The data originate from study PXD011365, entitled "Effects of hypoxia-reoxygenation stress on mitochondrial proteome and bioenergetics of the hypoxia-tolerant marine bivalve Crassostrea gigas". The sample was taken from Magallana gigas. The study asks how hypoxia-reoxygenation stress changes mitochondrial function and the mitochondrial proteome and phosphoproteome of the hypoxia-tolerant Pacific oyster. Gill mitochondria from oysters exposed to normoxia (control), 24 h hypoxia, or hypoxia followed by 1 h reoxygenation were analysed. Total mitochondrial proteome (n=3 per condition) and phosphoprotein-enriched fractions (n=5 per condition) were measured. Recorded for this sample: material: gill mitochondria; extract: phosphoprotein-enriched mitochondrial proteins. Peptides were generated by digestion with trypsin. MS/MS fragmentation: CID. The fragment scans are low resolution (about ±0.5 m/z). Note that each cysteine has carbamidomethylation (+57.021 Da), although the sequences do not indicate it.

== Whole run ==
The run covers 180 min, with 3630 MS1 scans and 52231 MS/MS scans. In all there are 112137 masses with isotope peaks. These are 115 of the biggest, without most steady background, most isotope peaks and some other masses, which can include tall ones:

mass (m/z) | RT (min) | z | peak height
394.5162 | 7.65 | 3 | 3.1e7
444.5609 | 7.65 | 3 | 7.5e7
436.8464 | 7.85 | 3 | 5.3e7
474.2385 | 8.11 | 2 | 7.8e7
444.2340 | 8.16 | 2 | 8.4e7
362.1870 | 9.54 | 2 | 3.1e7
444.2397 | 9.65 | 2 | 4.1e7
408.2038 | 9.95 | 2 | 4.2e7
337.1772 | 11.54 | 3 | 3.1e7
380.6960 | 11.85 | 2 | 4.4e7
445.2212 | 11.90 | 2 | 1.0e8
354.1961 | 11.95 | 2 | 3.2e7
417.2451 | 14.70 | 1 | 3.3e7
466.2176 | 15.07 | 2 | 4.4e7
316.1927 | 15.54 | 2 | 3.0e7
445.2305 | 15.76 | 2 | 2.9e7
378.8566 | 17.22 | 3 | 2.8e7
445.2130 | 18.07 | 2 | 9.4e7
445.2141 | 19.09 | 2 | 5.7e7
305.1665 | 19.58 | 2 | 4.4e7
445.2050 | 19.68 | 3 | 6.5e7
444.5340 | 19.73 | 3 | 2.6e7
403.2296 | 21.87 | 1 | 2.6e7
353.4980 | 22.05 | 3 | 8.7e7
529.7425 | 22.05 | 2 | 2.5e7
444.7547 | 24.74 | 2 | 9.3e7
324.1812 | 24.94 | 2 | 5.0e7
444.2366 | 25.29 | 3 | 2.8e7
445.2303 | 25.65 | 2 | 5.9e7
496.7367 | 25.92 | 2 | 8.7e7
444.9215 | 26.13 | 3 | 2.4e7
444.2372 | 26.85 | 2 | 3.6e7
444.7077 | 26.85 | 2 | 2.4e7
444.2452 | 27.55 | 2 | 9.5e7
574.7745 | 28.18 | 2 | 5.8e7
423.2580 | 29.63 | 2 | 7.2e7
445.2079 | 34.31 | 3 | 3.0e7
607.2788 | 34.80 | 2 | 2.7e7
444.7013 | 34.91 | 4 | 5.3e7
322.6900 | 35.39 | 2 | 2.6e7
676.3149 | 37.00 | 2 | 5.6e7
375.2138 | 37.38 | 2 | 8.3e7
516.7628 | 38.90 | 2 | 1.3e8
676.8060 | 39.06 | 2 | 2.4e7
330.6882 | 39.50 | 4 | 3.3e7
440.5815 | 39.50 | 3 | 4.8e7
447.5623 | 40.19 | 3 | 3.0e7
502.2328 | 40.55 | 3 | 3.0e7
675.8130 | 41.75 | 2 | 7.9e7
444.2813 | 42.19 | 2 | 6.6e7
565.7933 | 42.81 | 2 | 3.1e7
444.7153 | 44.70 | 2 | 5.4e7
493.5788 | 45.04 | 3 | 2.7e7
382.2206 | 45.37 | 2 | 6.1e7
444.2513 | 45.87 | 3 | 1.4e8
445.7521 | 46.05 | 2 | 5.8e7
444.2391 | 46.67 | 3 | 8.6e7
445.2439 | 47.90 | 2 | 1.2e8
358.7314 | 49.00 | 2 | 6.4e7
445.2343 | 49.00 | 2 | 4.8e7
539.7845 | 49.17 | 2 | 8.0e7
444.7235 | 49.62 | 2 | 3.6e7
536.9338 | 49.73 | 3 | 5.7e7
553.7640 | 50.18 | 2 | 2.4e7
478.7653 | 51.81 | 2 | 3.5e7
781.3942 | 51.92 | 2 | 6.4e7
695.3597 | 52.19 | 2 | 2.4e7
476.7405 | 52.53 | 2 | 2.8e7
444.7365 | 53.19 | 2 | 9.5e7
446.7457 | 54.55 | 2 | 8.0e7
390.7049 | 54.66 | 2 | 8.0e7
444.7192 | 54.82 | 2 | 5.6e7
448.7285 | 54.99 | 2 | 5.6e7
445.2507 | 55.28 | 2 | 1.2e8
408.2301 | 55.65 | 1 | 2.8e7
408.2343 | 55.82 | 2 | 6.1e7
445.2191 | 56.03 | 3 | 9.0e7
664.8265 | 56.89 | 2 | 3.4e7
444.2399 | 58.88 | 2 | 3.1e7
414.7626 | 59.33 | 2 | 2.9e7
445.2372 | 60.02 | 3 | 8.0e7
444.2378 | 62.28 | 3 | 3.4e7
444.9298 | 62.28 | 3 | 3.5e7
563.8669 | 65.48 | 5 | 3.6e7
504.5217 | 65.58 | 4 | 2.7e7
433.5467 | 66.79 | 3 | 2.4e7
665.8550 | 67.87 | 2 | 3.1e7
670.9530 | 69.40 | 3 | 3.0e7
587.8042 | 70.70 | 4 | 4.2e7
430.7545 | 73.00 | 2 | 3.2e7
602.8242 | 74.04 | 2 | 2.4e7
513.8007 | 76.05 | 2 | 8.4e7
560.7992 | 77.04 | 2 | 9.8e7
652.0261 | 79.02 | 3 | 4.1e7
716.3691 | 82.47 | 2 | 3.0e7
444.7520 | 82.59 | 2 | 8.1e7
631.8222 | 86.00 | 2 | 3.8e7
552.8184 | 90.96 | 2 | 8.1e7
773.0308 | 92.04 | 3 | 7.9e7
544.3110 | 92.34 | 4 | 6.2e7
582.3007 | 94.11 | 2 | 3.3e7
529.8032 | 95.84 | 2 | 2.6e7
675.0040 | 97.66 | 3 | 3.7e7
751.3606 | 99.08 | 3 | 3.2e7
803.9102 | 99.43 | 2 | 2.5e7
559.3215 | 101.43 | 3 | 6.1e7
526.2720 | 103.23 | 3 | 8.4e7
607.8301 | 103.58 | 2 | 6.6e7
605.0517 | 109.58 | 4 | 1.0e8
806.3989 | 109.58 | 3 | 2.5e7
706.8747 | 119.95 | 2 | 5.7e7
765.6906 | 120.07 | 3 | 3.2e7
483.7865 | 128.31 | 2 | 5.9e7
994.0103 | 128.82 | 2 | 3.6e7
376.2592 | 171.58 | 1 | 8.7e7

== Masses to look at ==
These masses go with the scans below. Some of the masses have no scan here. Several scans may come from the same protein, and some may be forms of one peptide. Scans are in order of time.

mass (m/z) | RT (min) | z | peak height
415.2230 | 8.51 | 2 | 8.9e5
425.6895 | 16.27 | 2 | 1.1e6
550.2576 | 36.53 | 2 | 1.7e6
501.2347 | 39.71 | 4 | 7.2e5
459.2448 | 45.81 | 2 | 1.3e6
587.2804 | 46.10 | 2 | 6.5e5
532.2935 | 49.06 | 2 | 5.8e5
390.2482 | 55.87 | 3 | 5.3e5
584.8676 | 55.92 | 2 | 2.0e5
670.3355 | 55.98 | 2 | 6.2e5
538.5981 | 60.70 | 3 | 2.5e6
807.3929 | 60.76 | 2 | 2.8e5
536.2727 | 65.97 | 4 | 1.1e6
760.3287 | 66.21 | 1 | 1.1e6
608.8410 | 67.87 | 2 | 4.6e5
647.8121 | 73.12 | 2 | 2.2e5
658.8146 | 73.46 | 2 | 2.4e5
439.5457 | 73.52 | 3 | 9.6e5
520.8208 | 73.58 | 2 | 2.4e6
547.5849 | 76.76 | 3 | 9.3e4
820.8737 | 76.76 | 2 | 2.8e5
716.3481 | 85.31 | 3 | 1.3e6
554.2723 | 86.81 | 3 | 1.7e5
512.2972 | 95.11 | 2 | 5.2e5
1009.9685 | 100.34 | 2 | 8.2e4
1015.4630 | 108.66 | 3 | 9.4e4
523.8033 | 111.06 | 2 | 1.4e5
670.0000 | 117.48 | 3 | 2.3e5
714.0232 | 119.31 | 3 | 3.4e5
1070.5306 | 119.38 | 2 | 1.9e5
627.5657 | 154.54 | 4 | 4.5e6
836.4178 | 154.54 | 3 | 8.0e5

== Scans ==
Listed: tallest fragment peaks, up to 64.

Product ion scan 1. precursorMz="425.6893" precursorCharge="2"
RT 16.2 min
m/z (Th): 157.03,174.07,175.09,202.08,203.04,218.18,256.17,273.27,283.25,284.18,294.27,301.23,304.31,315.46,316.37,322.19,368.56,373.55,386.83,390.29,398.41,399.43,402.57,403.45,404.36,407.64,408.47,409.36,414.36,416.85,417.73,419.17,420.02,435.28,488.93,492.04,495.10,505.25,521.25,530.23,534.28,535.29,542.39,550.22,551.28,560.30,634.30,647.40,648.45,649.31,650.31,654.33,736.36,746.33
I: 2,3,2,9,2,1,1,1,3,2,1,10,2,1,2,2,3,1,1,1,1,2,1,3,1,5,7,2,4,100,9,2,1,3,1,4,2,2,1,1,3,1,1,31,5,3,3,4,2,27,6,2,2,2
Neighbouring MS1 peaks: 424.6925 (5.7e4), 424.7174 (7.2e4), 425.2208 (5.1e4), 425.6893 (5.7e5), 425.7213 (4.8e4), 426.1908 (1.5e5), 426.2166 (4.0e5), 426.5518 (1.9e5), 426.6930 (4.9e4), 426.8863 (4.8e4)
Fragment assignments:
m/z 304.31: y2 +ER
m/z 435.28: y3 +M
m/z 550.22: y4 +D
m/z 649.31: y5 +V
m/z 202.08: b2 +NS
m/z 301.23: b3 +V
m/z 283.25: b3-H2O
m/z 174.07: a2
m/z 416.85: parent-H2O^2
m/z 551.28: y4 iso1
m/z 650.31: y5 iso1
Top candidate: NSVDMER (confidence 99%)
Source protein: Calponin-homology (CH) domain-containing protein (A0A8W8IQJ7, Magallana gigas)

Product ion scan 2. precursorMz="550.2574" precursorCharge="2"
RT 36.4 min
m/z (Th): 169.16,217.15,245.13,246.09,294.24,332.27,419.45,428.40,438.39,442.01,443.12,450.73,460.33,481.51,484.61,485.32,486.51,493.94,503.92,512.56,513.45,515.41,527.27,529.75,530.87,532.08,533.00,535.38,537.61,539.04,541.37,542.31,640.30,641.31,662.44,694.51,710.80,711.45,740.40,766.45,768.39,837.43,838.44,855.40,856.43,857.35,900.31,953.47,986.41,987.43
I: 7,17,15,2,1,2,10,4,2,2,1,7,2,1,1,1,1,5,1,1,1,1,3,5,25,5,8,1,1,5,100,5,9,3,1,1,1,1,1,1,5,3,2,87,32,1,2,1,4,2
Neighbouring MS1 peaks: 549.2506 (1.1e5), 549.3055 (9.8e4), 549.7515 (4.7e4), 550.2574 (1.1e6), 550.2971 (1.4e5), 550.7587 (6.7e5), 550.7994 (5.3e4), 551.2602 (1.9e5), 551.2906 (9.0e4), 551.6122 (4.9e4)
Fragment assignments:
m/z 438.39: y4
m/z 640.30: y6 +SD
m/z 768.39: y7 +Q
m/z 855.40: y8 +S
m/z 428.40: y8^2
m/z 986.41: y9 +M
m/z 493.94: y9^2
m/z 245.13: b2 +IM
m/z 460.33: b4 +SQ
m/z 837.43: y8-H2O
m/z 419.45: y8-H2O^2
m/z 217.15: a2
m/z 541.37: parent-H2O^2
m/z 641.31: y6 iso1
m/z 856.43: y8 iso1
m/z 987.43: y9 iso1
Top candidate: IMSQSDGSFK (confidence 99%)
Source protein: Calponin-homology (CH) domain-containing protein (A0A8W8IQJ7, Magallana gigas)

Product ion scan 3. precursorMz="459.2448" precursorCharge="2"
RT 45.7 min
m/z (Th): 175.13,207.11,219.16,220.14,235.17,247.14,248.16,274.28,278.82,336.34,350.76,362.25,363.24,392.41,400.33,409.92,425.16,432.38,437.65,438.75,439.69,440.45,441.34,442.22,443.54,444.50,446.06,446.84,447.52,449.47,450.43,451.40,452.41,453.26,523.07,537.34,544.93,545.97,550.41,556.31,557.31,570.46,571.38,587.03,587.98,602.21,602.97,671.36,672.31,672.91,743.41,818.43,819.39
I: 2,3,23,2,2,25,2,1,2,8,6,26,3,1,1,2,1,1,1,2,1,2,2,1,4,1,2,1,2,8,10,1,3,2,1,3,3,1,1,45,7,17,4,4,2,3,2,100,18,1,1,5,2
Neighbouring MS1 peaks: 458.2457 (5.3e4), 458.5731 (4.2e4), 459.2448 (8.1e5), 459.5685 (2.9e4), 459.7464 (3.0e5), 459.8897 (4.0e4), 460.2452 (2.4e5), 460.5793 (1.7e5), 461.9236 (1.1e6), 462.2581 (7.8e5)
Fragment assignments:
m/z 175.13: y1 +R
m/z 556.31: y5
m/z 671.36: y6 +D
m/z 336.34: y6^2
m/z 818.43: y7 +F
m/z 409.92: y7^2
m/z 247.14: b2 +VF
m/z 362.25: b3 +D
m/z 219.16: a2
m/z 450.43: parent-H2O^2
m/z 363.24: b3 iso1
m/z 557.31: y5 iso1
m/z 672.31: y6 iso1
m/z 819.39: y7 iso1
Top candidate: VFDPNAVR (confidence 99%)
Source protein: Calponin-homology (CH) domain-containing protein (A0A8W8IQJ7, Magallana gigas)

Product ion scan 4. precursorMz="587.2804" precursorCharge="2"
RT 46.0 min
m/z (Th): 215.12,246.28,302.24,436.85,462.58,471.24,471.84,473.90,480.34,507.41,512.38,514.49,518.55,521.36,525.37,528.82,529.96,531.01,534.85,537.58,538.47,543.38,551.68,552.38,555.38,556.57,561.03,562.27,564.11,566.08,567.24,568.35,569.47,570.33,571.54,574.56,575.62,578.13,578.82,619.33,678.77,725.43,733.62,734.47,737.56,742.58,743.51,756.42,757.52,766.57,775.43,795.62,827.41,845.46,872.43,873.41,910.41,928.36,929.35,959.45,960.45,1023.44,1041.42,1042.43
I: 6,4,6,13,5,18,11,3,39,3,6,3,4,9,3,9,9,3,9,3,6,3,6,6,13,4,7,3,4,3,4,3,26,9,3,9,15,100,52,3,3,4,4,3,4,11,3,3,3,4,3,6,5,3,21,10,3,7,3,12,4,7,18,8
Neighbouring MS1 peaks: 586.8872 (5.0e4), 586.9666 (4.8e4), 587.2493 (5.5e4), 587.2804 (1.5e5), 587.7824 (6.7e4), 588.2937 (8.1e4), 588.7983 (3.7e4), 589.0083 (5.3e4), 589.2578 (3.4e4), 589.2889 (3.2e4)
Fragment assignments:
m/z 246.28: y2 +LN
m/z 555.38: y5 +HAT
m/z 775.43: y7 +GY
m/z 872.43: y8 +P
m/z 436.85: y8^2
m/z 959.45: y9 +S
m/z 480.34: y9^2
m/z 215.12: b2 +VD
m/z 302.24: b3 +S
m/z 619.33: b6 +PGY
m/z 756.42: b7 +H
m/z 827.41: b8 +A
m/z 928.36: b9 +T
m/z 1041.42: b10 +L
m/z 521.36: b10^2
m/z 471.24: y9-H2O^2
m/z 528.82: y10-H2O^2
m/z 910.41: b9-H2O
m/z 1023.44: b10-H2O
m/z 578.13: parent-H2O^2
m/z 556.57: y5 iso1
m/z 873.41: y8 iso1
m/z 929.35: b9 iso1
m/z 960.45: y9 iso1
m/z 1042.43: b10 iso1
Top candidate: VDSPGYHATLN (confidence 99%)
Source protein: Calponin-homology (CH) domain-containing protein (A0A8W8IQJ7, Magallana gigas)

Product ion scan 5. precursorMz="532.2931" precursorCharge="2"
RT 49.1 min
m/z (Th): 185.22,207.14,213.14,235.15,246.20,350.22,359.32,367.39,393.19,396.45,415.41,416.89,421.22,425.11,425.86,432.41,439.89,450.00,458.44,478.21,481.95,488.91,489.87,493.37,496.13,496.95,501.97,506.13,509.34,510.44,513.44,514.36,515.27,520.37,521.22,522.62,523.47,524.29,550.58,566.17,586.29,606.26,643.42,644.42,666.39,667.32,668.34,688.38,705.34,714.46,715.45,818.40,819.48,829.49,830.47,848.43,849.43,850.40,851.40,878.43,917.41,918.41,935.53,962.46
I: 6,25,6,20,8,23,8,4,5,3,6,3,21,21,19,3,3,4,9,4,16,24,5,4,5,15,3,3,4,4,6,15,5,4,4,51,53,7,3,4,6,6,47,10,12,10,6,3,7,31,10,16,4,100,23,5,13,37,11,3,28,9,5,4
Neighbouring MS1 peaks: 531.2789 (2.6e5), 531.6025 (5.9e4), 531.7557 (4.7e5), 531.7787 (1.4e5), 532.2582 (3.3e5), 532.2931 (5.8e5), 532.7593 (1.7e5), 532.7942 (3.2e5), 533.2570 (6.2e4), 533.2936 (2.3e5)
Fragment assignments:
m/z 246.20: y2 +VK
m/z 359.32: y3 +I
m/z 458.44: y4 +V
m/z 643.42: y6 +GQ
m/z 714.46: y7 +A
m/z 829.49: y8 +D
m/z 415.41: y8^2
m/z 496.95: y9^2 +Y
m/z 235.15: b2 +AY
m/z 350.22: b3 +D
m/z 421.22: b4 +A
m/z 478.21: b5 +G
m/z 606.26: b6 +Q
m/z 705.34: b7 +V
m/z 818.40: b8 +I
m/z 917.41: b9 +V
m/z 688.38: b7-NH3
m/z 207.14: a2
m/z 393.19: a4
m/z 523.47: parent-H2O^2
m/z 644.42: y6 iso1
m/z 715.45: y7 iso1
m/z 819.48: b8 iso1
m/z 830.47: y8 iso1
m/z 918.41: b9 iso1
Top candidate: AYDAGQVIVK (confidence 99%)
Source protein: Calponin-homology (CH) domain-containing protein (A0A8W8IQJ7, Magallana gigas)

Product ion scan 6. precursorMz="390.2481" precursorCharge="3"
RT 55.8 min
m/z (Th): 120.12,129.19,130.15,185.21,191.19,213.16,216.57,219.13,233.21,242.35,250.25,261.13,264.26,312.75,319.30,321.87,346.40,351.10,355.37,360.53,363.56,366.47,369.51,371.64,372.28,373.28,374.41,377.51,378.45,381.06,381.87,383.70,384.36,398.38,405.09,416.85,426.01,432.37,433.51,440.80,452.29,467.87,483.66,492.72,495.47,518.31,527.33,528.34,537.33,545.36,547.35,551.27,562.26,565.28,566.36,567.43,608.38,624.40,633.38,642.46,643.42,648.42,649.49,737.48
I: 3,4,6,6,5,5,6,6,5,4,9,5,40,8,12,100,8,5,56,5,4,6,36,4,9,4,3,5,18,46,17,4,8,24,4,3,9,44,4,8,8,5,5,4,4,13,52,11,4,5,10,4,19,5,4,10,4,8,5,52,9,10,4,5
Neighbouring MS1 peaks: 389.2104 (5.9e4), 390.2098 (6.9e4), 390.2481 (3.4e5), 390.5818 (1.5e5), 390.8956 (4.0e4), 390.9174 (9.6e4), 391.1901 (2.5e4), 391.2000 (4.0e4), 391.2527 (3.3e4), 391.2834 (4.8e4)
Fragment assignments:
m/z 319.30: y3 +TAK
m/z 432.37: y4 +L
m/z 545.36: y5 +I
m/z 642.46: y6 +P
m/z 321.87: y6^2
m/z 242.35: b2 +KL
m/z 398.38: b4 +GV
m/z 527.33: b5 +E
m/z 264.26: b5^2
m/z 624.40: b6 +P
m/z 737.48: b7 +I
m/z 369.51: b7^2
m/z 426.01: b8^2 +L
m/z 129.19: y1-H2O
m/z 130.15: y1-NH3
m/z 384.36: parent-H2O^3
m/z 433.51: y4 iso1
m/z 528.34: b5 iso1
m/z 643.42: y6 iso1
Top candidate: KLGVEPILTAK (confidence 99%)
Source protein: Calponin-homology (CH) domain-containing protein (A0A8W8IQJ7, Magallana gigas)

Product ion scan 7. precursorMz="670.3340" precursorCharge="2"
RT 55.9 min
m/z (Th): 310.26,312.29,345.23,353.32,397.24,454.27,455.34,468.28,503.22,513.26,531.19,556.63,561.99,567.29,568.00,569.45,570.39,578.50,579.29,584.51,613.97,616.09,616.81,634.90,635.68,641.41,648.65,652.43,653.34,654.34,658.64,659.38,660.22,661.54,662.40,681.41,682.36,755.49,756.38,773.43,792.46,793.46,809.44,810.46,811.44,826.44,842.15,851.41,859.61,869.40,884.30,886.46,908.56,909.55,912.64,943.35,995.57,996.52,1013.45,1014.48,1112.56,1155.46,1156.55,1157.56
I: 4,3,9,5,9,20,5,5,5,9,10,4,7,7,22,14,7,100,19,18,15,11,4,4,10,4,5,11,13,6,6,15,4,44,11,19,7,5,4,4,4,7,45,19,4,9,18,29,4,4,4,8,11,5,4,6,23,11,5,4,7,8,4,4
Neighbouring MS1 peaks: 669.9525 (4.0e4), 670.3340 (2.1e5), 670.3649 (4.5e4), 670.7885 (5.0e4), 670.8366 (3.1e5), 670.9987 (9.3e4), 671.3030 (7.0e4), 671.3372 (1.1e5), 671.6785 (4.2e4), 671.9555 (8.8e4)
Fragment assignments:
m/z 310.26: y2 +YK
m/z 397.24: y3 +S
m/z 454.27: y4 +G
m/z 567.29: y5 +L
m/z 681.41: y6 +N
m/z 809.44: y7 +Q
m/z 908.56: y8 +V
m/z 995.57: y9 +S
m/z 578.50: y10^2 +C
m/z 613.97: y11^2 +A
m/z 345.23: b3 +IAC
m/z 531.19: b5 +SV
m/z 659.38: b6 +Q
m/z 773.43: b7 +N
m/z 886.46: b8 +L
m/z 792.46: y7-NH3
m/z 569.45: y10-H2O^2
m/z 513.26: b5-H2O
m/z 641.41: b6-H2O
m/z 755.49: b7-H2O
m/z 869.40: b8-NH3
m/z 1013.45: b10-NH3
m/z 503.22: a5
m/z 661.54: parent-H2O^2
m/z 455.34: y4 iso1
m/z 660.22: b6 iso1
m/z 682.36: y6 iso1
m/z 810.46: y7 iso1
m/z 909.55: y8 iso1
m/z 996.52: y9 iso1
m/z 1014.48: b10-NH3 iso1
Top candidate: IACSVQNLGSYK (confidence 99%)
Source protein: Calponin-homology (CH) domain-containing protein (A0A8W8IQJ7, Magallana gigas)

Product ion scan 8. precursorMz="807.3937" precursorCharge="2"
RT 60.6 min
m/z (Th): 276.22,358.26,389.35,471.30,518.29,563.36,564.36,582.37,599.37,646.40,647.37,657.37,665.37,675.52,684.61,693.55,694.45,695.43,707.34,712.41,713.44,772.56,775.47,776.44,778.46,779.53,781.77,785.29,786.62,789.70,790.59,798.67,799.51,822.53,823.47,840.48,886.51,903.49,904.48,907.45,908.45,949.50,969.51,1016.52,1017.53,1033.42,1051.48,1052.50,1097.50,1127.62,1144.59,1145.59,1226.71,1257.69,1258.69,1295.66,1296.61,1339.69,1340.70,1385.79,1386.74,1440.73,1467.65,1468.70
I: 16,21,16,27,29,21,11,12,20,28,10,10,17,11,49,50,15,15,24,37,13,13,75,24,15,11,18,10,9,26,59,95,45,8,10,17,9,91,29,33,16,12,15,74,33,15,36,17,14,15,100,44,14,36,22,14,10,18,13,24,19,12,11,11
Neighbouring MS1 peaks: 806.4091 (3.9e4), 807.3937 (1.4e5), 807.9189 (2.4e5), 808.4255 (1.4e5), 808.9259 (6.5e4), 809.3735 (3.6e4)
Fragment assignments:
m/z 563.36: y5
m/z 707.34: y7 +GS
m/z 949.50: y9 +IE
m/z 665.37: b5
m/z 778.46: b6 +I
m/z 907.45: b7 +E
m/z 1051.48: b9 +GS
m/z 1295.66: b11 +PF
m/z 1467.65: b13 +TA
m/z 518.29: b4-H2O
m/z 1033.42: b9-H2O
m/z 798.67: parent-H2O^2
m/z 908.45: b7 iso1
m/z 1052.50: b9 iso1
m/z 1296.61: b11 iso1
m/z 1468.70: b13 iso1
Top candidate: YRDTEIEGSPFTAK (confidence 99%)
Source protein: Calponin-homology (CH) domain-containing protein (A0A8W8IQJ7, Magallana gigas)

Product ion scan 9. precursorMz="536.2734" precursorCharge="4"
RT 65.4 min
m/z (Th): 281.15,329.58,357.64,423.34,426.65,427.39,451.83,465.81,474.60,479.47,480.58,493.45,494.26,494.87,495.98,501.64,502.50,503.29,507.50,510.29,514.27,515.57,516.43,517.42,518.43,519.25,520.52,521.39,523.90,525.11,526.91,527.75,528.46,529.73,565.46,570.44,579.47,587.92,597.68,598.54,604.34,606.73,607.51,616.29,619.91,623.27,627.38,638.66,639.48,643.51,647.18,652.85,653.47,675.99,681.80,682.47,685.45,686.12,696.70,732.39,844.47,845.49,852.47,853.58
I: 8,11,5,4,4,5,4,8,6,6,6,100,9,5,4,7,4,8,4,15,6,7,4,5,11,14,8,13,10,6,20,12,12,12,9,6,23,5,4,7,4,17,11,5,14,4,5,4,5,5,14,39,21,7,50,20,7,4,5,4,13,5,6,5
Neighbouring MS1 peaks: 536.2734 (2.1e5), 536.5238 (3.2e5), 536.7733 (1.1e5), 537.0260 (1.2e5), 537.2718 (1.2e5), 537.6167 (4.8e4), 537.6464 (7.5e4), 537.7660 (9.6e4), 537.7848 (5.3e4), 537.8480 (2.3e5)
Fragment assignments:
m/z 493.45: y8^2
m/z 606.73: y10^2 +QV
m/z 619.91: y15^3
m/z 652.85: y16^3 +V
m/z 681.80: y17^3 +S
m/z 529.73: b9^2
m/z 579.47: b10^2 +V
Top candidate: VSVTHDYQQVPAYITHQR (confidence 90%)
Source protein: Calponin-homology (CH) domain-containing protein (A0A8W8IQJ7, Magallana gigas)

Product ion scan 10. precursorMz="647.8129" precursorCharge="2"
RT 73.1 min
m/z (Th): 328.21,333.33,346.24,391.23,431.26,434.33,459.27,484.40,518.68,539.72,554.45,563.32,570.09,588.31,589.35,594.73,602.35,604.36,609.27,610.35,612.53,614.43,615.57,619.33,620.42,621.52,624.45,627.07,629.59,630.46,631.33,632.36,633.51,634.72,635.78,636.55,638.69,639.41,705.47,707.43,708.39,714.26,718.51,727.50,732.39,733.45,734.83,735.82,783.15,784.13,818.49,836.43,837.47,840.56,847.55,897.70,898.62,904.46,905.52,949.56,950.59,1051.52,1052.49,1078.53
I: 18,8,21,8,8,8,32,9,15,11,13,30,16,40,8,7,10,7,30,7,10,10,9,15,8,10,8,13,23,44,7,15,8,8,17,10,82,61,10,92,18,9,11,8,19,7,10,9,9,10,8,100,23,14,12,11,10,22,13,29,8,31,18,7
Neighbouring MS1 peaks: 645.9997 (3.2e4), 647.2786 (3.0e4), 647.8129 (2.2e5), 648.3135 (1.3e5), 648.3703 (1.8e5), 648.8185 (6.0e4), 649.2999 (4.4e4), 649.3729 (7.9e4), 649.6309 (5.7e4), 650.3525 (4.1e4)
Compared with scan 8, the neutral mass is about 319.16 Da lighter. Recurring here: scan 8's y5, y7 and y9. Shifted by that mass: scan 8's b5 to 346.24 (b3 here), b6 to 459.27 (b4 here), b7 to 588.31 (b5 here), b9 to 732.39 (b7 here).
Fragment assignments:
m/z 563.32: y5
m/z 707.43: y7 +GS
m/z 836.43: y8 +E
m/z 949.56: y9 +I
m/z 1078.53: y10 +E
m/z 346.24: b3 +DTE
m/z 459.27: b4 +I
m/z 588.31: b5 +E
m/z 732.39: b7 +GS
m/z 632.36: y6-H2O
m/z 818.49: y8-H2O
m/z 328.21: b3-H2O
m/z 714.26: b7-H2O
m/z 431.26: a4
m/z 638.69: parent-H2O^2
m/z 589.35: b5 iso1
m/z 633.51: y6-H2O iso1
m/z 708.39: y7 iso1
m/z 733.45: b7 iso1
m/z 837.47: y8 iso1
m/z 950.59: y9 iso1
Top candidate: DTEIEGSPFTAK (confidence 90%)
Source protein: Calponin-homology (CH) domain-containing protein (A0A8W8IQJ7, Magallana gigas)

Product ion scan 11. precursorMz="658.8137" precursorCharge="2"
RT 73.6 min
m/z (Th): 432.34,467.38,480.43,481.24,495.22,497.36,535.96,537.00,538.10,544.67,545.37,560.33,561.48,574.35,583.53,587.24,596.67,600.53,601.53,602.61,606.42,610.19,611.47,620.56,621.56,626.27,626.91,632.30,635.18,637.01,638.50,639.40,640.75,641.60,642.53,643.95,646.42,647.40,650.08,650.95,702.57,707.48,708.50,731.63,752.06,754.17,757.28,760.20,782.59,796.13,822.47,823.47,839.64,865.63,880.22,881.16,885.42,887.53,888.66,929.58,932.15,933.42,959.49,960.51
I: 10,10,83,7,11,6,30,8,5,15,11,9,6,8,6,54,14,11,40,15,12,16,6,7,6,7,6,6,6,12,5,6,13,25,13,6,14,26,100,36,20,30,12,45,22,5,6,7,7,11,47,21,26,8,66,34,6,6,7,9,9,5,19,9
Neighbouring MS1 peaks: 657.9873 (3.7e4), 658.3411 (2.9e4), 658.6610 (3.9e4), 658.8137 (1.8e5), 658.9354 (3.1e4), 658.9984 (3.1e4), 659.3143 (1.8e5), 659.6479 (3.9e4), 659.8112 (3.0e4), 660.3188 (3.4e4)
Fragment assignments:
m/z 432.34: y4
m/z 560.33: y5 +Q
m/z 707.48: y6 +F
m/z 822.47: y7 +D
m/z 959.49: y8 +H
m/z 480.43: y8^2
m/z 601.53: y10^2 +LE
m/z 495.22: b4
m/z 610.19: b5 +D
m/z 757.28: b6 +F
m/z 885.42: b7 +Q
m/z 467.38: a4
m/z 650.08: parent-H2O^2
m/z 708.50: y6 iso1
m/z 823.47: y7 iso1
m/z 960.51: y8 iso1
Top candidate: DLEHDFQTGVR (confidence 99%)
Source protein: Calponin-homology (CH) domain-containing protein (A0A8W8IQJ7, Magallana gigas)

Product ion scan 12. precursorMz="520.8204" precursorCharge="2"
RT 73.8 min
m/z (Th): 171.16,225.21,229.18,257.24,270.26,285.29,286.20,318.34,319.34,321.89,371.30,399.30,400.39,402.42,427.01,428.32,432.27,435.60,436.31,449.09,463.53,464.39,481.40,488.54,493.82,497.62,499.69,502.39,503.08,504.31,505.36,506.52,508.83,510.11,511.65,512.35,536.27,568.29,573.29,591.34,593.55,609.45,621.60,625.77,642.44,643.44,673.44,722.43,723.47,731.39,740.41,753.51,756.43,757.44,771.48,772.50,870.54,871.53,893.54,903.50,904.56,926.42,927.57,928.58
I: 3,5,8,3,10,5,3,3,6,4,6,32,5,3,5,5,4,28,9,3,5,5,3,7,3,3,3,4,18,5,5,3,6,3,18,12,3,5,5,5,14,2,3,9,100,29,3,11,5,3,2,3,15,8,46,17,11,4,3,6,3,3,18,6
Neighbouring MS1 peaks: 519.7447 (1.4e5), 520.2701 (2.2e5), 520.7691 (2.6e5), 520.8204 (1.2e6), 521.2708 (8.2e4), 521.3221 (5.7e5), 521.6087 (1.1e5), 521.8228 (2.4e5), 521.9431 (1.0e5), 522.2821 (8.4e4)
Against scan 6, the neutral mass is about 128.10 Da lighter. The peaks in common include that scan's y3, y4 and y6. Shifted by that mass: that scan's b4 to 270.26 (b3 here), b5 to 399.30 (b4 here), b7 to 609.45 (b6 here).
Fragment assignments:
m/z 319.34: y3 +TAK
m/z 432.27: y4 +L
m/z 642.44: y6 +PI
m/z 771.48: y7 +E
m/z 870.54: y8 +V
m/z 927.57: y9 +G
m/z 171.16: b2 +LG
m/z 270.26: b3 +V
m/z 399.30: b4 +E
m/z 609.45: b6 +PI
m/z 722.43: b7 +L
m/z 753.51: y7-H2O
m/z 591.34: b6-H2O
m/z 371.30: a4
m/z 511.65: parent-H2O^2
m/z 400.39: b4 iso1
m/z 643.44: y6 iso1
m/z 723.47: b7 iso1
m/z 772.50: y7 iso1
m/z 871.53: y8 iso1
m/z 928.58: y9 iso1
Top candidate: LGVEPILTAK (confidence 99%)
Source protein: Calponin-homology (CH) domain-containing protein (A0A8W8IQJ7, Magallana gigas)

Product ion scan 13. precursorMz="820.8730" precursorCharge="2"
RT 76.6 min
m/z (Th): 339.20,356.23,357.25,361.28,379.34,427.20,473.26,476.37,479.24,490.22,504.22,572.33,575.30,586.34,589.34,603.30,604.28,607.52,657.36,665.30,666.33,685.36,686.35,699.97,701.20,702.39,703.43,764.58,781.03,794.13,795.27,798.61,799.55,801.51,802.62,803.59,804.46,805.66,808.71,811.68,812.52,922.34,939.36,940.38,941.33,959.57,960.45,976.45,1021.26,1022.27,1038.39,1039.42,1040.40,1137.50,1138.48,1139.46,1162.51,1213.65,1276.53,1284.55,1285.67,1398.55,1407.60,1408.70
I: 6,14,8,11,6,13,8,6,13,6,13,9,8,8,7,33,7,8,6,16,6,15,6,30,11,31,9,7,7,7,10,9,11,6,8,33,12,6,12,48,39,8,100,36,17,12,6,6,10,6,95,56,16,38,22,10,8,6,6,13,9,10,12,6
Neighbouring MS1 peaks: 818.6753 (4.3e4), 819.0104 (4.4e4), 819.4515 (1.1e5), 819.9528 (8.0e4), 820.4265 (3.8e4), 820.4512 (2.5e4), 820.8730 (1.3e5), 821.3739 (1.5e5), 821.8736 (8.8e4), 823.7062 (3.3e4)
Fragment assignments:
m/z 479.24: y4
m/z 665.30: y6 +GE
m/z 939.36: y8 +NC
m/z 1038.39: y9 +V
m/z 1137.50: y10 +V
m/z 1284.55: y11 +F
m/z 1398.55: y12 +N
m/z 699.97: y12^2
m/z 764.58: y13^2 +E
m/z 504.22: b4
m/z 603.30: b5 +V
m/z 702.39: b6 +V
m/z 976.45: b8 +NC
m/z 1162.51: b10 +GE
m/z 1276.53: b11 +N
m/z 1407.60: b12 +M
m/z 922.34: y8-NH3
m/z 339.20: b3-H2O
m/z 586.34: b5-NH3
m/z 685.36: b6-NH3
m/z 476.37: a4
m/z 575.30: a5
m/z 811.68: parent-H2O^2
m/z 604.28: b5 iso1
m/z 666.33: y6 iso1
m/z 686.35: b6-NH3 iso1
m/z 703.43: b6 iso1
m/z 940.38: y8 iso1
m/z 1039.42: y9 iso1
m/z 1138.48: y10 iso1
m/z 1285.67: y11 iso1
m/z 1408.70: b12 iso1
Top candidate: IENFVVNCGENMSK (confidence 99%)
Source protein: Calponin-homology (CH) domain-containing protein (A0A8W8IQJ7, Magallana gigas)

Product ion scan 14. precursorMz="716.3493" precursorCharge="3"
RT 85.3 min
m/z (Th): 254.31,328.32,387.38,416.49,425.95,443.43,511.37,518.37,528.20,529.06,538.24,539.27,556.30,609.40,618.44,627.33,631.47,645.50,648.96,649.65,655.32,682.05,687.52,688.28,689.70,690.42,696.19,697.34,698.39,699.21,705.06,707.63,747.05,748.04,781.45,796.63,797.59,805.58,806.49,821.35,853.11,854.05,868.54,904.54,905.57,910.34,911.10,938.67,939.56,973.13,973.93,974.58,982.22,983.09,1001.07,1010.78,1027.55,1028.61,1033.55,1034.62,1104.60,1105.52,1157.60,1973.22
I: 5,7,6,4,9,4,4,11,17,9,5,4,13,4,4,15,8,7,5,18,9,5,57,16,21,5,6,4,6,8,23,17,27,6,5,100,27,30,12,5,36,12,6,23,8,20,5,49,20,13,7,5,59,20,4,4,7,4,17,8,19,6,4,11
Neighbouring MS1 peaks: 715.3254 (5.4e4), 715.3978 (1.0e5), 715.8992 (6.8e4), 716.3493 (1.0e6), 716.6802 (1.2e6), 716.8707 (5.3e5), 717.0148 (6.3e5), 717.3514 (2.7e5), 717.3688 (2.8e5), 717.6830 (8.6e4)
Fragment assignments:
m/z 416.49: y3 +LRK
m/z 618.44: y5 +SD
m/z 781.45: y6 +Y
m/z 868.54: y7 +S
m/z 689.70: y12^2
m/z 747.05: y13^2 +D
m/z 796.63: y14^2 +V
m/z 853.11: y15^2 +I
m/z 910.34: y16^2 +N
m/z 938.67: y17^2 +G
m/z 982.22: y18^2 +S
m/z 687.52: y19^3 +P
m/z 443.43: b5
m/z 556.30: b6 +I
m/z 655.32: b7 +V
m/z 1001.07: b19^2
m/z 973.13: y18-H2O^2
m/z 538.24: b6-H2O
m/z 631.47: b13-H2O^2
m/z 528.20: a6
m/z 627.33: a7
Top candidate: SPSGNIVDFSSTSSYSDLRK (confidence 99%)
Source protein: Calponin-homology (CH) domain-containing protein (A0A8W8IQJ7, Magallana gigas)

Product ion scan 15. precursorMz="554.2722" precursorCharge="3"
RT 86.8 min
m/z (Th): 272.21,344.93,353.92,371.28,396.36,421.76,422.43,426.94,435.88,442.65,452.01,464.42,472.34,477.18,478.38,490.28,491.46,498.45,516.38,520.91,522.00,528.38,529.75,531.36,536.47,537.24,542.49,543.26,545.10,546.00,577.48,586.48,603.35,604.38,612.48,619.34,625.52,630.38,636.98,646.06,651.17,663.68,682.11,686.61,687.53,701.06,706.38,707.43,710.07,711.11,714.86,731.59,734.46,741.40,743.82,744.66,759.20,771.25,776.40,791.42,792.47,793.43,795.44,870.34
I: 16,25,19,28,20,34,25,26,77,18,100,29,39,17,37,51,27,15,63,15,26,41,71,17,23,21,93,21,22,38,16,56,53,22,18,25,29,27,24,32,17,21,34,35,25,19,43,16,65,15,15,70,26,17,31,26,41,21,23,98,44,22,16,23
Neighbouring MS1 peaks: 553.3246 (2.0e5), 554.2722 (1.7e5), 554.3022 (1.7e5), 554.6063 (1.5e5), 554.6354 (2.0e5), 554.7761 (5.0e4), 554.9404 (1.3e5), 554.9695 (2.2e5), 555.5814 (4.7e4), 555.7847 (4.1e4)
Fragment assignments:
m/z 490.28: y4
m/z 603.35: y5 +I
m/z 734.46: y6 +M
m/z 791.42: y7 +G
m/z 396.36: y7^2
m/z 743.82: y13^2
m/z 771.25: b7
m/z 870.34: b8 +V
m/z 435.88: b8^2
m/z 464.42: b9^2 +G
m/z 529.75: b10^2 +M
m/z 586.48: b11^2 +I
m/z 636.98: b12^2 +T
m/z 604.38: y5 iso1
m/z 792.47: y7 iso1
Top candidate: SSIDHCAVGMITELK (confidence 99%)
Source protein: Calponin-homology (CH) domain-containing protein (A0A8W8IQJ7, Magallana gigas)

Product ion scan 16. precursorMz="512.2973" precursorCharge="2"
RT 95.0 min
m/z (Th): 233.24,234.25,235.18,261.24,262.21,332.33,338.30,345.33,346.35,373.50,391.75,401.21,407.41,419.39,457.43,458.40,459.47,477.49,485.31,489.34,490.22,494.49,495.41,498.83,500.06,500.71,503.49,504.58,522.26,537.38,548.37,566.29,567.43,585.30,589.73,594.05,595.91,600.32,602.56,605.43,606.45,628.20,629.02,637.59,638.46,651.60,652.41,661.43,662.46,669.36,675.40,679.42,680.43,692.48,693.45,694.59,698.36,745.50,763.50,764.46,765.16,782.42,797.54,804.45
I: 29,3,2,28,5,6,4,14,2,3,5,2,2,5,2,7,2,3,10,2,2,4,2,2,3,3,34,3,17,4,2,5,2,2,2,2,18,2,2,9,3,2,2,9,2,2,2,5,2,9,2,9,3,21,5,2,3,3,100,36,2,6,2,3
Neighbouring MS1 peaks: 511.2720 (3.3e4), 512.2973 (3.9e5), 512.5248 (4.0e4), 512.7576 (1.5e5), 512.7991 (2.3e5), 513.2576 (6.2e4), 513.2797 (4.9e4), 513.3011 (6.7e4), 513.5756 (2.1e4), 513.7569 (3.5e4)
Fragment assignments:
m/z 345.33: y3 +PTK
m/z 458.40: y4 +I
m/z 605.43: y5 +F
m/z 692.48: y6 +S
m/z 763.50: y7 +A
m/z 261.24: b2 +FL
m/z 332.33: b3 +A
m/z 419.39: b4 +S
m/z 566.29: b5 +F
m/z 679.42: b6 +I
m/z 745.50: y7-H2O
m/z 548.37: b5-H2O
m/z 661.43: b6-H2O
m/z 233.24: a2
m/z 503.49: parent-H2O^2
m/z 459.47: y4 iso1
m/z 567.43: b5 iso1
m/z 606.45: y5 iso1
m/z 662.46: b6-H2O iso1
m/z 680.43: b6 iso1
m/z 693.45: y6 iso1
m/z 764.46: y7 iso1
Top candidate: FLASFIPTK (confidence 99%)
Source protein: Calponin-homology (CH) domain-containing protein (A0A8W8IQJ7, Magallana gigas)

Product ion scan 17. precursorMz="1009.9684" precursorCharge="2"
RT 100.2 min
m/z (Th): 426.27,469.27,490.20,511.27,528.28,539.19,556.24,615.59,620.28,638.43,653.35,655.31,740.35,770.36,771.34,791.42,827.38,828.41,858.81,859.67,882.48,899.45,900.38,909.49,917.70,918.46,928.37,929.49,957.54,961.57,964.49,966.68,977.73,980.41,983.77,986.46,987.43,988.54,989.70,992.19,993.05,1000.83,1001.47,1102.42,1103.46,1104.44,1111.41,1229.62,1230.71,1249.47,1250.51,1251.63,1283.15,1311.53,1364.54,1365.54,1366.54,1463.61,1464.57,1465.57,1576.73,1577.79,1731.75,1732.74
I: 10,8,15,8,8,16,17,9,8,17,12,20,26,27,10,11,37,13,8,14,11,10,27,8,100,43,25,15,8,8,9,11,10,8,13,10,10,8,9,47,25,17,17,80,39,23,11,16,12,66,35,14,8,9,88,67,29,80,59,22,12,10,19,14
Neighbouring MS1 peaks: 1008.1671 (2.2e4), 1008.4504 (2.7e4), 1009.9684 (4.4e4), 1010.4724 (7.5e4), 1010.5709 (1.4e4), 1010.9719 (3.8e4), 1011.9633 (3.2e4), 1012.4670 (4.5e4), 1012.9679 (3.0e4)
Relative to scan 14, this peptide measures about 128.10 Da lighter. Recurring here: scan 14's b6 and b7. Shifted by that mass, divided by the ion's charge: that scan's y5 to 490.20 (y4 here), y6 to 653.35 (y5 here), y7 to 740.35 (y6 here), y18^2 to 917.70 (y17^2 here).
Fragment assignments:
m/z 490.20: y4
m/z 653.35: y5 +Y
m/z 740.35: y6 +S
m/z 827.38: y7 +S
m/z 928.37: y8 +T
m/z 1102.42: y10 +SS
m/z 1249.47: y11 +F
m/z 1364.54: y12 +D
m/z 1463.61: y13 +V
m/z 1576.73: y14 +I
m/z 917.70: y17^2 +SGN
m/z 966.68: y18^2 +P
m/z 556.24: b6
m/z 655.31: b7 +V
m/z 770.36: b8 +D
m/z 1731.75: b17
m/z 957.54: y18-H2O^2
m/z 426.27: b5-NH3
m/z 539.19: b6-NH3
m/z 638.43: b7-NH3
m/z 899.45: b9-H2O
m/z 900.38: b9-NH3
m/z 986.46: b10-H2O
m/z 987.43: b10-NH3
m/z 528.28: a6
m/z 1000.83: parent-H2O^2
m/z 771.34: b8 iso1
m/z 828.41: y7 iso1
m/z 929.49: y8 iso1
m/z 988.54: b10-NH3 iso1
m/z 1103.46: y10 iso1
m/z 1250.51: y11 iso1
m/z 1365.54: y12 iso1
m/z 1464.57: y13 iso1
m/z 1577.79: y14 iso1
m/z 1732.74: b17 iso1
Top candidate: SPSGNIVDFSSTSSYSDLR (confidence 99%)
Source protein: Calponin-homology (CH) domain-containing protein (A0A8W8IQJ7, Magallana gigas)

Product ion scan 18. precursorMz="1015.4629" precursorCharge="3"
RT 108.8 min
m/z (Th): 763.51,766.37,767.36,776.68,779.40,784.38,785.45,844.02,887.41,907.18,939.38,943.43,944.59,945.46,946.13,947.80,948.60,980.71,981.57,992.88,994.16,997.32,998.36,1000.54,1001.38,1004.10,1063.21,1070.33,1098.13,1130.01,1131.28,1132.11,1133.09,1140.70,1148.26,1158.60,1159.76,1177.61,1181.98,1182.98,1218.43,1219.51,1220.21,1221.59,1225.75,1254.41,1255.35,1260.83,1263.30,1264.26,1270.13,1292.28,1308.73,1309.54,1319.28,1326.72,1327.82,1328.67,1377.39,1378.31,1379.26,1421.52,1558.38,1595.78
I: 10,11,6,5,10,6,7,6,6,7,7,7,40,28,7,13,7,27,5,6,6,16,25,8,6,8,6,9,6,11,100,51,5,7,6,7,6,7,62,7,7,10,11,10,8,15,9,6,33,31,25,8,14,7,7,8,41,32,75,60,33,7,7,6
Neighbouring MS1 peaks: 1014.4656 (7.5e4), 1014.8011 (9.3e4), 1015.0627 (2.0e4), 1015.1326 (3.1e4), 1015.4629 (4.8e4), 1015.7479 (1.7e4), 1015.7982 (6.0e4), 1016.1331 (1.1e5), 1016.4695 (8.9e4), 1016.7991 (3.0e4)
Fragment assignments: none made
Top candidate: no peptide assigned

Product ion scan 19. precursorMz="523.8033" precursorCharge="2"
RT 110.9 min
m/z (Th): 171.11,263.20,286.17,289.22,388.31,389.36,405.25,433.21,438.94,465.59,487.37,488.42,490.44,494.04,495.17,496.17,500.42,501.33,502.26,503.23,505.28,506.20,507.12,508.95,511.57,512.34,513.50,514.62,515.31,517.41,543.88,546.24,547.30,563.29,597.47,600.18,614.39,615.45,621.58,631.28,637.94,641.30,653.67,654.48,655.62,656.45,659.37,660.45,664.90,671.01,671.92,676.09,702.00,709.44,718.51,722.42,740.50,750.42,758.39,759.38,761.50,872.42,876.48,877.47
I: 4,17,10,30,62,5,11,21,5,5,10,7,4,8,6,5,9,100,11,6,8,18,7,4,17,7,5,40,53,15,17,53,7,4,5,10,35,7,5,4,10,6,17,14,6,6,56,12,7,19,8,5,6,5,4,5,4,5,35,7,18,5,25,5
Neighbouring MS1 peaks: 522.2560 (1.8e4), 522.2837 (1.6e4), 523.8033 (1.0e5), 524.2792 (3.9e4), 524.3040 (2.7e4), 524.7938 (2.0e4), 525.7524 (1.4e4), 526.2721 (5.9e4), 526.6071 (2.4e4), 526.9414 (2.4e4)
Fragment assignments:
m/z 289.22: y2 +NR
m/z 388.31: y3 +V
m/z 501.33: y4 +L
m/z 614.39: y5 +I
m/z 761.50: y6 +F
m/z 876.48: y7 +D
m/z 171.11: b2 +GL
m/z 286.17: b3 +D
m/z 433.21: b4 +F
m/z 546.24: b5 +I
m/z 659.37: b6 +L
m/z 758.39: b7 +V
m/z 872.42: b8 +N
m/z 641.30: b6-H2O
m/z 740.50: b7-H2O
m/z 405.25: a4
m/z 514.62: parent-H2O^2
m/z 389.36: y3 iso1
m/z 502.26: y4 iso1
m/z 547.30: b5 iso1
m/z 615.45: y5 iso1
m/z 660.45: b6 iso1
m/z 759.38: b7 iso1
m/z 877.47: y7 iso1
Top candidate: GLDFILVNR (confidence 99%)
Source protein: Calponin-homology (CH) domain-containing protein (A0A8W8IQJ7, Magallana gigas)

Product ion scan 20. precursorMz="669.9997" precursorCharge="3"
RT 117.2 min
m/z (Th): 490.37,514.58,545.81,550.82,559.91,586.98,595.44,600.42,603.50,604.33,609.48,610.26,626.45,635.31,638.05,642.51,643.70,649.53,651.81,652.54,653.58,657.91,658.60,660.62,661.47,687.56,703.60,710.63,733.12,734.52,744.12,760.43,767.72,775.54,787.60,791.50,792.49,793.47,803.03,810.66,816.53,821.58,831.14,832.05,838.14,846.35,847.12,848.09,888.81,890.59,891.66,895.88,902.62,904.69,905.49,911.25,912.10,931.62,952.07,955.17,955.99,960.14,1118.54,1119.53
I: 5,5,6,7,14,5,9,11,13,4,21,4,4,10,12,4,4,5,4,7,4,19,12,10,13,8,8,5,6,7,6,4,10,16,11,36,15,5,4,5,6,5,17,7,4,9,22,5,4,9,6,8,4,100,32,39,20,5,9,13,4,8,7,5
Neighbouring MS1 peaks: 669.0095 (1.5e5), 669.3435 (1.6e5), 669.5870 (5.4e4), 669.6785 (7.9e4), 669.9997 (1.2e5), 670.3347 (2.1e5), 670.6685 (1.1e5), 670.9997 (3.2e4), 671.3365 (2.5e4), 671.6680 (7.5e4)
Compared with scan 15, this peptide measures about 347.18 Da heavier. Recurring here: that scan's y4, y5, y6, y7 and y13^2. Moved by the same mass, divided by the ion's charge: scan 15's b7 to 1118.54 (b10 here), b8^2 to 609.48 (b11^2 here), b9^2 to 638.05 (b12^2 here), b10^2 to 703.60 (b13^2 here), b12^2 to 810.66 (b15^2 here).
Fragment assignments:
m/z 490.37: y4
m/z 603.50: y5 +I
m/z 734.52: y6 +M
m/z 791.50: y7 +G
m/z 890.59: y8 +V
m/z 687.56: y12^2
m/z 744.12: y13^2 +I
m/z 787.60: y14^2 +S
m/z 831.14: y15^2 +S
m/z 904.69: y16^2 +F
m/z 955.17: y17^2 +T
m/z 635.31: b6
m/z 1118.54: b10
m/z 559.91: b10^2
m/z 609.48: b11^2 +V
m/z 638.05: b12^2 +G
m/z 703.60: b13^2 +M
m/z 810.66: b15^2 +IT
m/z 931.62: b17^2 +EL
m/z 600.42: b11-H2O^2
m/z 604.33: y5 iso1
m/z 792.49: y7 iso1
m/z 891.66: y8 iso1
m/z 1119.53: b10 iso1
Top candidate: VTFSSIDHCAVGMITELK (confidence 99%)
Source protein: Calponin-homology (CH) domain-containing protein (A0A8W8IQJ7, Magallana gigas)

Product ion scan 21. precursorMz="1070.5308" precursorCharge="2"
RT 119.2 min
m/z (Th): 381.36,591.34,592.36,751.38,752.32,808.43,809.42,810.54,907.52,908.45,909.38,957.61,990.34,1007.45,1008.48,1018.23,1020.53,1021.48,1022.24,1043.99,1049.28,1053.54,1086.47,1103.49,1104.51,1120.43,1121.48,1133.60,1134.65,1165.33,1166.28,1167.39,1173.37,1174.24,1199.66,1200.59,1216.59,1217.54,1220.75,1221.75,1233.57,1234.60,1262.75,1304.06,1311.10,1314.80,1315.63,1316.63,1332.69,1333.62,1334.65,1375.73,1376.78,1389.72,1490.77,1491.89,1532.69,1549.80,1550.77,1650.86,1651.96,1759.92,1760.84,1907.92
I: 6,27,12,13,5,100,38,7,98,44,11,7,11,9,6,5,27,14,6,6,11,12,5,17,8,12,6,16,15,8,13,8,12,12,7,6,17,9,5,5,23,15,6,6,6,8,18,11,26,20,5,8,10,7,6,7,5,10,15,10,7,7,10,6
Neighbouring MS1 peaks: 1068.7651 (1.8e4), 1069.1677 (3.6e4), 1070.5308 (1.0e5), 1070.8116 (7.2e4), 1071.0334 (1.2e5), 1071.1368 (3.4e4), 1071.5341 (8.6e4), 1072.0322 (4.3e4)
Fragment assignments:
m/z 381.36: y3 +SFK
m/z 591.34: y5 +PI
m/z 751.38: y6 +C
m/z 808.43: y7 +G
m/z 907.52: y8 +V
m/z 1020.53: y9 +I
m/z 1133.60: y10 +L
m/z 1375.73: y12 +NQ
m/z 1490.77: y13 +D
m/z 1650.86: y14 +C
m/z 1007.45: b8
m/z 1120.43: b9 +L
m/z 1233.57: b10 +I
m/z 1332.69: b11 +V
m/z 1389.72: b12 +G
m/z 1549.80: b13 +C
m/z 1759.92: b15 +PI
m/z 990.34: b8-NH3
m/z 1103.49: b9-NH3
m/z 1216.59: b10-NH3
m/z 1315.63: b11-NH3
m/z 1532.69: b13-NH3
m/z 592.36: y5 iso1
m/z 752.32: y6 iso1
m/z 809.42: y7 iso1
m/z 908.45: y8 iso1
m/z 1008.48: b8 iso1
m/z 1021.48: y9 iso1
m/z 1104.51: b9-NH3 iso1
m/z 1121.48: b9 iso1
m/z 1217.54: b10-NH3 iso1
m/z 1234.60: b10 iso1
m/z 1316.63: b11-NH3 iso1
m/z 1333.62: b11 iso1
m/z 1491.89: y13 iso1
m/z 1651.96: y14 iso1
Top candidate: LNVYCDNQLIVGCPISFK (confidence 99%)
Source protein: Calponin-homology (CH) domain-containing protein (A0A8W8IQJ7, Magallana gigas)

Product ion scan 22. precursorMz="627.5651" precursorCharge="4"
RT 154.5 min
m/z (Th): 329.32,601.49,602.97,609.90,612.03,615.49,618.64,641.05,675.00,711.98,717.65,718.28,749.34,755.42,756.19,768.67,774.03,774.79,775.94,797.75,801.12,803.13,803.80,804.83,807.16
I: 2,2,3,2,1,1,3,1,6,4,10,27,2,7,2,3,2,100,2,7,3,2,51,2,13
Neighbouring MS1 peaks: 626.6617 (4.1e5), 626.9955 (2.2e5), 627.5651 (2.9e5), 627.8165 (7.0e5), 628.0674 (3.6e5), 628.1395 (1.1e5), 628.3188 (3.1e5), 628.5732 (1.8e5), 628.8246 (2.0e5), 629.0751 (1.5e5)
Fragment assignments:
m/z 675.00: y17^3
m/z 717.65: y18^3 +E
m/z 755.42: y19^3 +I
m/z 803.80: y21^3 +SG
m/z 774.79: b14^2 or y20^3
Top candidate: VSGIETTEFVKDLEHDFQTGVR (confidence 90%)
Source protein: Calponin-homology (CH) domain-containing protein (A0A8W8IQJ7, Magallana gigas)

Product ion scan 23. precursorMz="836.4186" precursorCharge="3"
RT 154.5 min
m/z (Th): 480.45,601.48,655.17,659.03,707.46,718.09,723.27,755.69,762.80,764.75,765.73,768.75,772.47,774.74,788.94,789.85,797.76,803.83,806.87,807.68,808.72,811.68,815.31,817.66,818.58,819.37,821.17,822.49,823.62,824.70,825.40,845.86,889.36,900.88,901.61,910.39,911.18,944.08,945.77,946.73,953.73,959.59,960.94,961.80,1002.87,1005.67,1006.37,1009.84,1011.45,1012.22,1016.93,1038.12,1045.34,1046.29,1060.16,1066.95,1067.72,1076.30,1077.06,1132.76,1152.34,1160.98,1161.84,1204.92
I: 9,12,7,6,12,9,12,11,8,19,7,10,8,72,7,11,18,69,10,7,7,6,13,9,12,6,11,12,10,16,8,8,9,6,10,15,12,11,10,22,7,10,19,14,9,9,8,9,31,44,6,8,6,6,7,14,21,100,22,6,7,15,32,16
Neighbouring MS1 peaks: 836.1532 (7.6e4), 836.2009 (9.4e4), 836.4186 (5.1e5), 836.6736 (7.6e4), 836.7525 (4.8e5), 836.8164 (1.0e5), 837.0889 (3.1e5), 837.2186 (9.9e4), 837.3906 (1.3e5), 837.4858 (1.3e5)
Against scan 11, this peptide measures about 1190.62 Da heavier. The peaks in common include scan 11's y6, y7, y8 and y8^2.
Fragment assignments:
m/z 707.46: y6
m/z 822.49: y7 +D
m/z 959.59: y8 +H
m/z 480.45: y8^2
m/z 659.03: y11^2 +DLE
m/z 723.27: y12^2 +K
m/z 772.47: y13^2 +V
m/z 845.86: y14^2 +F
m/z 910.39: y15^2 +E
m/z 960.94: y16^2 +T
m/z 1011.45: y17^2 +T
m/z 1076.30: y18^2 +E
m/z 1132.76: y19^2 +I
m/z 755.69: y19^3
m/z 1160.98: y20^2 +G
m/z 1204.92: y21^2 +S
m/z 803.83: y21^3
m/z 900.88: b16^2
m/z 774.74: b14^2 or y20^3
Top candidate: VSGIETTEFVKDLEHDFQTGVR (confidence 99%)
Source protein: Calponin-homology (CH) domain-containing protein (A0A8W8IQJ7, Magallana gigas)

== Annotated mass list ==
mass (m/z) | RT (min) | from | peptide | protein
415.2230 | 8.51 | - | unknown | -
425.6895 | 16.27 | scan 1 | NSVDMER | Calponin-homology (CH) domain-containing protein (A0A8W8IQJ7)
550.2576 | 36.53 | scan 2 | IMSQSDGSFK | Calponin-homology (CH) domain-containing protein (A0A8W8IQJ7)
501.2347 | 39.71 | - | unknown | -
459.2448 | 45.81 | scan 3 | VFDPNAVR | Calponin-homology (CH) domain-containing protein (A0A8W8IQJ7)
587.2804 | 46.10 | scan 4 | VDSPGYHATLN | Calponin-homology (CH) domain-containing protein (A0A8W8IQJ7)
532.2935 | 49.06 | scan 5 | AYDAGQVIVK | Calponin-homology (CH) domain-containing protein (A0A8W8IQJ7)
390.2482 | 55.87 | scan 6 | KLGVEPILTAK | Calponin-homology (CH) domain-containing protein (A0A8W8IQJ7)
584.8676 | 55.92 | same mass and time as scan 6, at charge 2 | KLGVEPILTAK | Calponin-homology (CH) domain-containing protein (A0A8W8IQJ7)
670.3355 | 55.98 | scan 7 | IACSVQNLGSYK | Calponin-homology (CH) domain-containing protein (A0A8W8IQJ7)
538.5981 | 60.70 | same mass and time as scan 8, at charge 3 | YRDTEIEGSPFTAK | Calponin-homology (CH) domain-containing protein (A0A8W8IQJ7)
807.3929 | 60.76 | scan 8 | YRDTEIEGSPFTAK | Calponin-homology (CH) domain-containing protein (A0A8W8IQJ7)
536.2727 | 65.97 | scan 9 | VSVTHDYQQVPAYITHQR | Calponin-homology (CH) domain-containing protein (A0A8W8IQJ7)
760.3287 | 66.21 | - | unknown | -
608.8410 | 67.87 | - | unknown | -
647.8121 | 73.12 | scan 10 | DTEIEGSPFTAK | Calponin-homology (CH) domain-containing protein (A0A8W8IQJ7)
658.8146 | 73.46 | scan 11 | DLEHDFQTGVR | Calponin-homology (CH) domain-containing protein (A0A8W8IQJ7)
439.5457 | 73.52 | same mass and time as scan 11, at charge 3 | DLEHDFQTGVR | Calponin-homology (CH) domain-containing protein (A0A8W8IQJ7)
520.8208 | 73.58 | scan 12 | LGVEPILTAK | Calponin-homology (CH) domain-containing protein (A0A8W8IQJ7)
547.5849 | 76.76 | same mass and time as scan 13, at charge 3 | IENFVVNCGENMSK | Calponin-homology (CH) domain-containing protein (A0A8W8IQJ7)
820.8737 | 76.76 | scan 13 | IENFVVNCGENMSK | Calponin-homology (CH) domain-containing protein (A0A8W8IQJ7)
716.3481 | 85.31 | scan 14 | SPSGNIVDFSSTSSYSDLRK | Calponin-homology (CH) domain-containing protein (A0A8W8IQJ7)
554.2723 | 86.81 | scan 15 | SSIDHCAVGMITELK | Calponin-homology (CH) domain-containing protein (A0A8W8IQJ7)
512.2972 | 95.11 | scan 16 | FLASFIPTK | Calponin-homology (CH) domain-containing protein (A0A8W8IQJ7)
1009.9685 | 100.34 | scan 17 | SPSGNIVDFSSTSSYSDLR | Calponin-homology (CH) domain-containing protein (A0A8W8IQJ7)
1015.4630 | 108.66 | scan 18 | unknown | -
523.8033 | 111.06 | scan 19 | GLDFILVNR | Calponin-homology (CH) domain-containing protein (A0A8W8IQJ7)
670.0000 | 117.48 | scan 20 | VTFSSIDHCAVGMITELK | Calponin-homology (CH) domain-containing protein (A0A8W8IQJ7)
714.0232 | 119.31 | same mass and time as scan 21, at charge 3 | LNVYCDNQLIVGCPISFK | Calponin-homology (CH) domain-containing protein (A0A8W8IQJ7)
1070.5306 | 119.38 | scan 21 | LNVYCDNQLIVGCPISFK | Calponin-homology (CH) domain-containing protein (A0A8W8IQJ7)
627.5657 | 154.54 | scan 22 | VSGIETTEFVKDLEHDFQTGVR | Calponin-homology (CH) domain-containing protein (A0A8W8IQJ7)
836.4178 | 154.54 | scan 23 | VSGIETTEFVKDLEHDFQTGVR | Calponin-homology (CH) domain-containing protein (A0A8W8IQJ7)

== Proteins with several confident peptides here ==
- Scans 1, 2, 3, 4, 5, 6, 7, 8, 9, 10, 11, 12, 13, 14, 15, 16, 17, 19, 20, 21, 22 and 23: 21 peptides of Calponin-homology (CH) domain-containing protein (A0A8W8IQJ7, Magallana gigas). These scans cover residues 42-63, 242-252, 310-320, 419-436, 444-461, 527-534, 563-580, 708-717, 752-772, 808-830, 873-886, 932-938, 1402-1411 and 1482-1501 of its 1542 residues.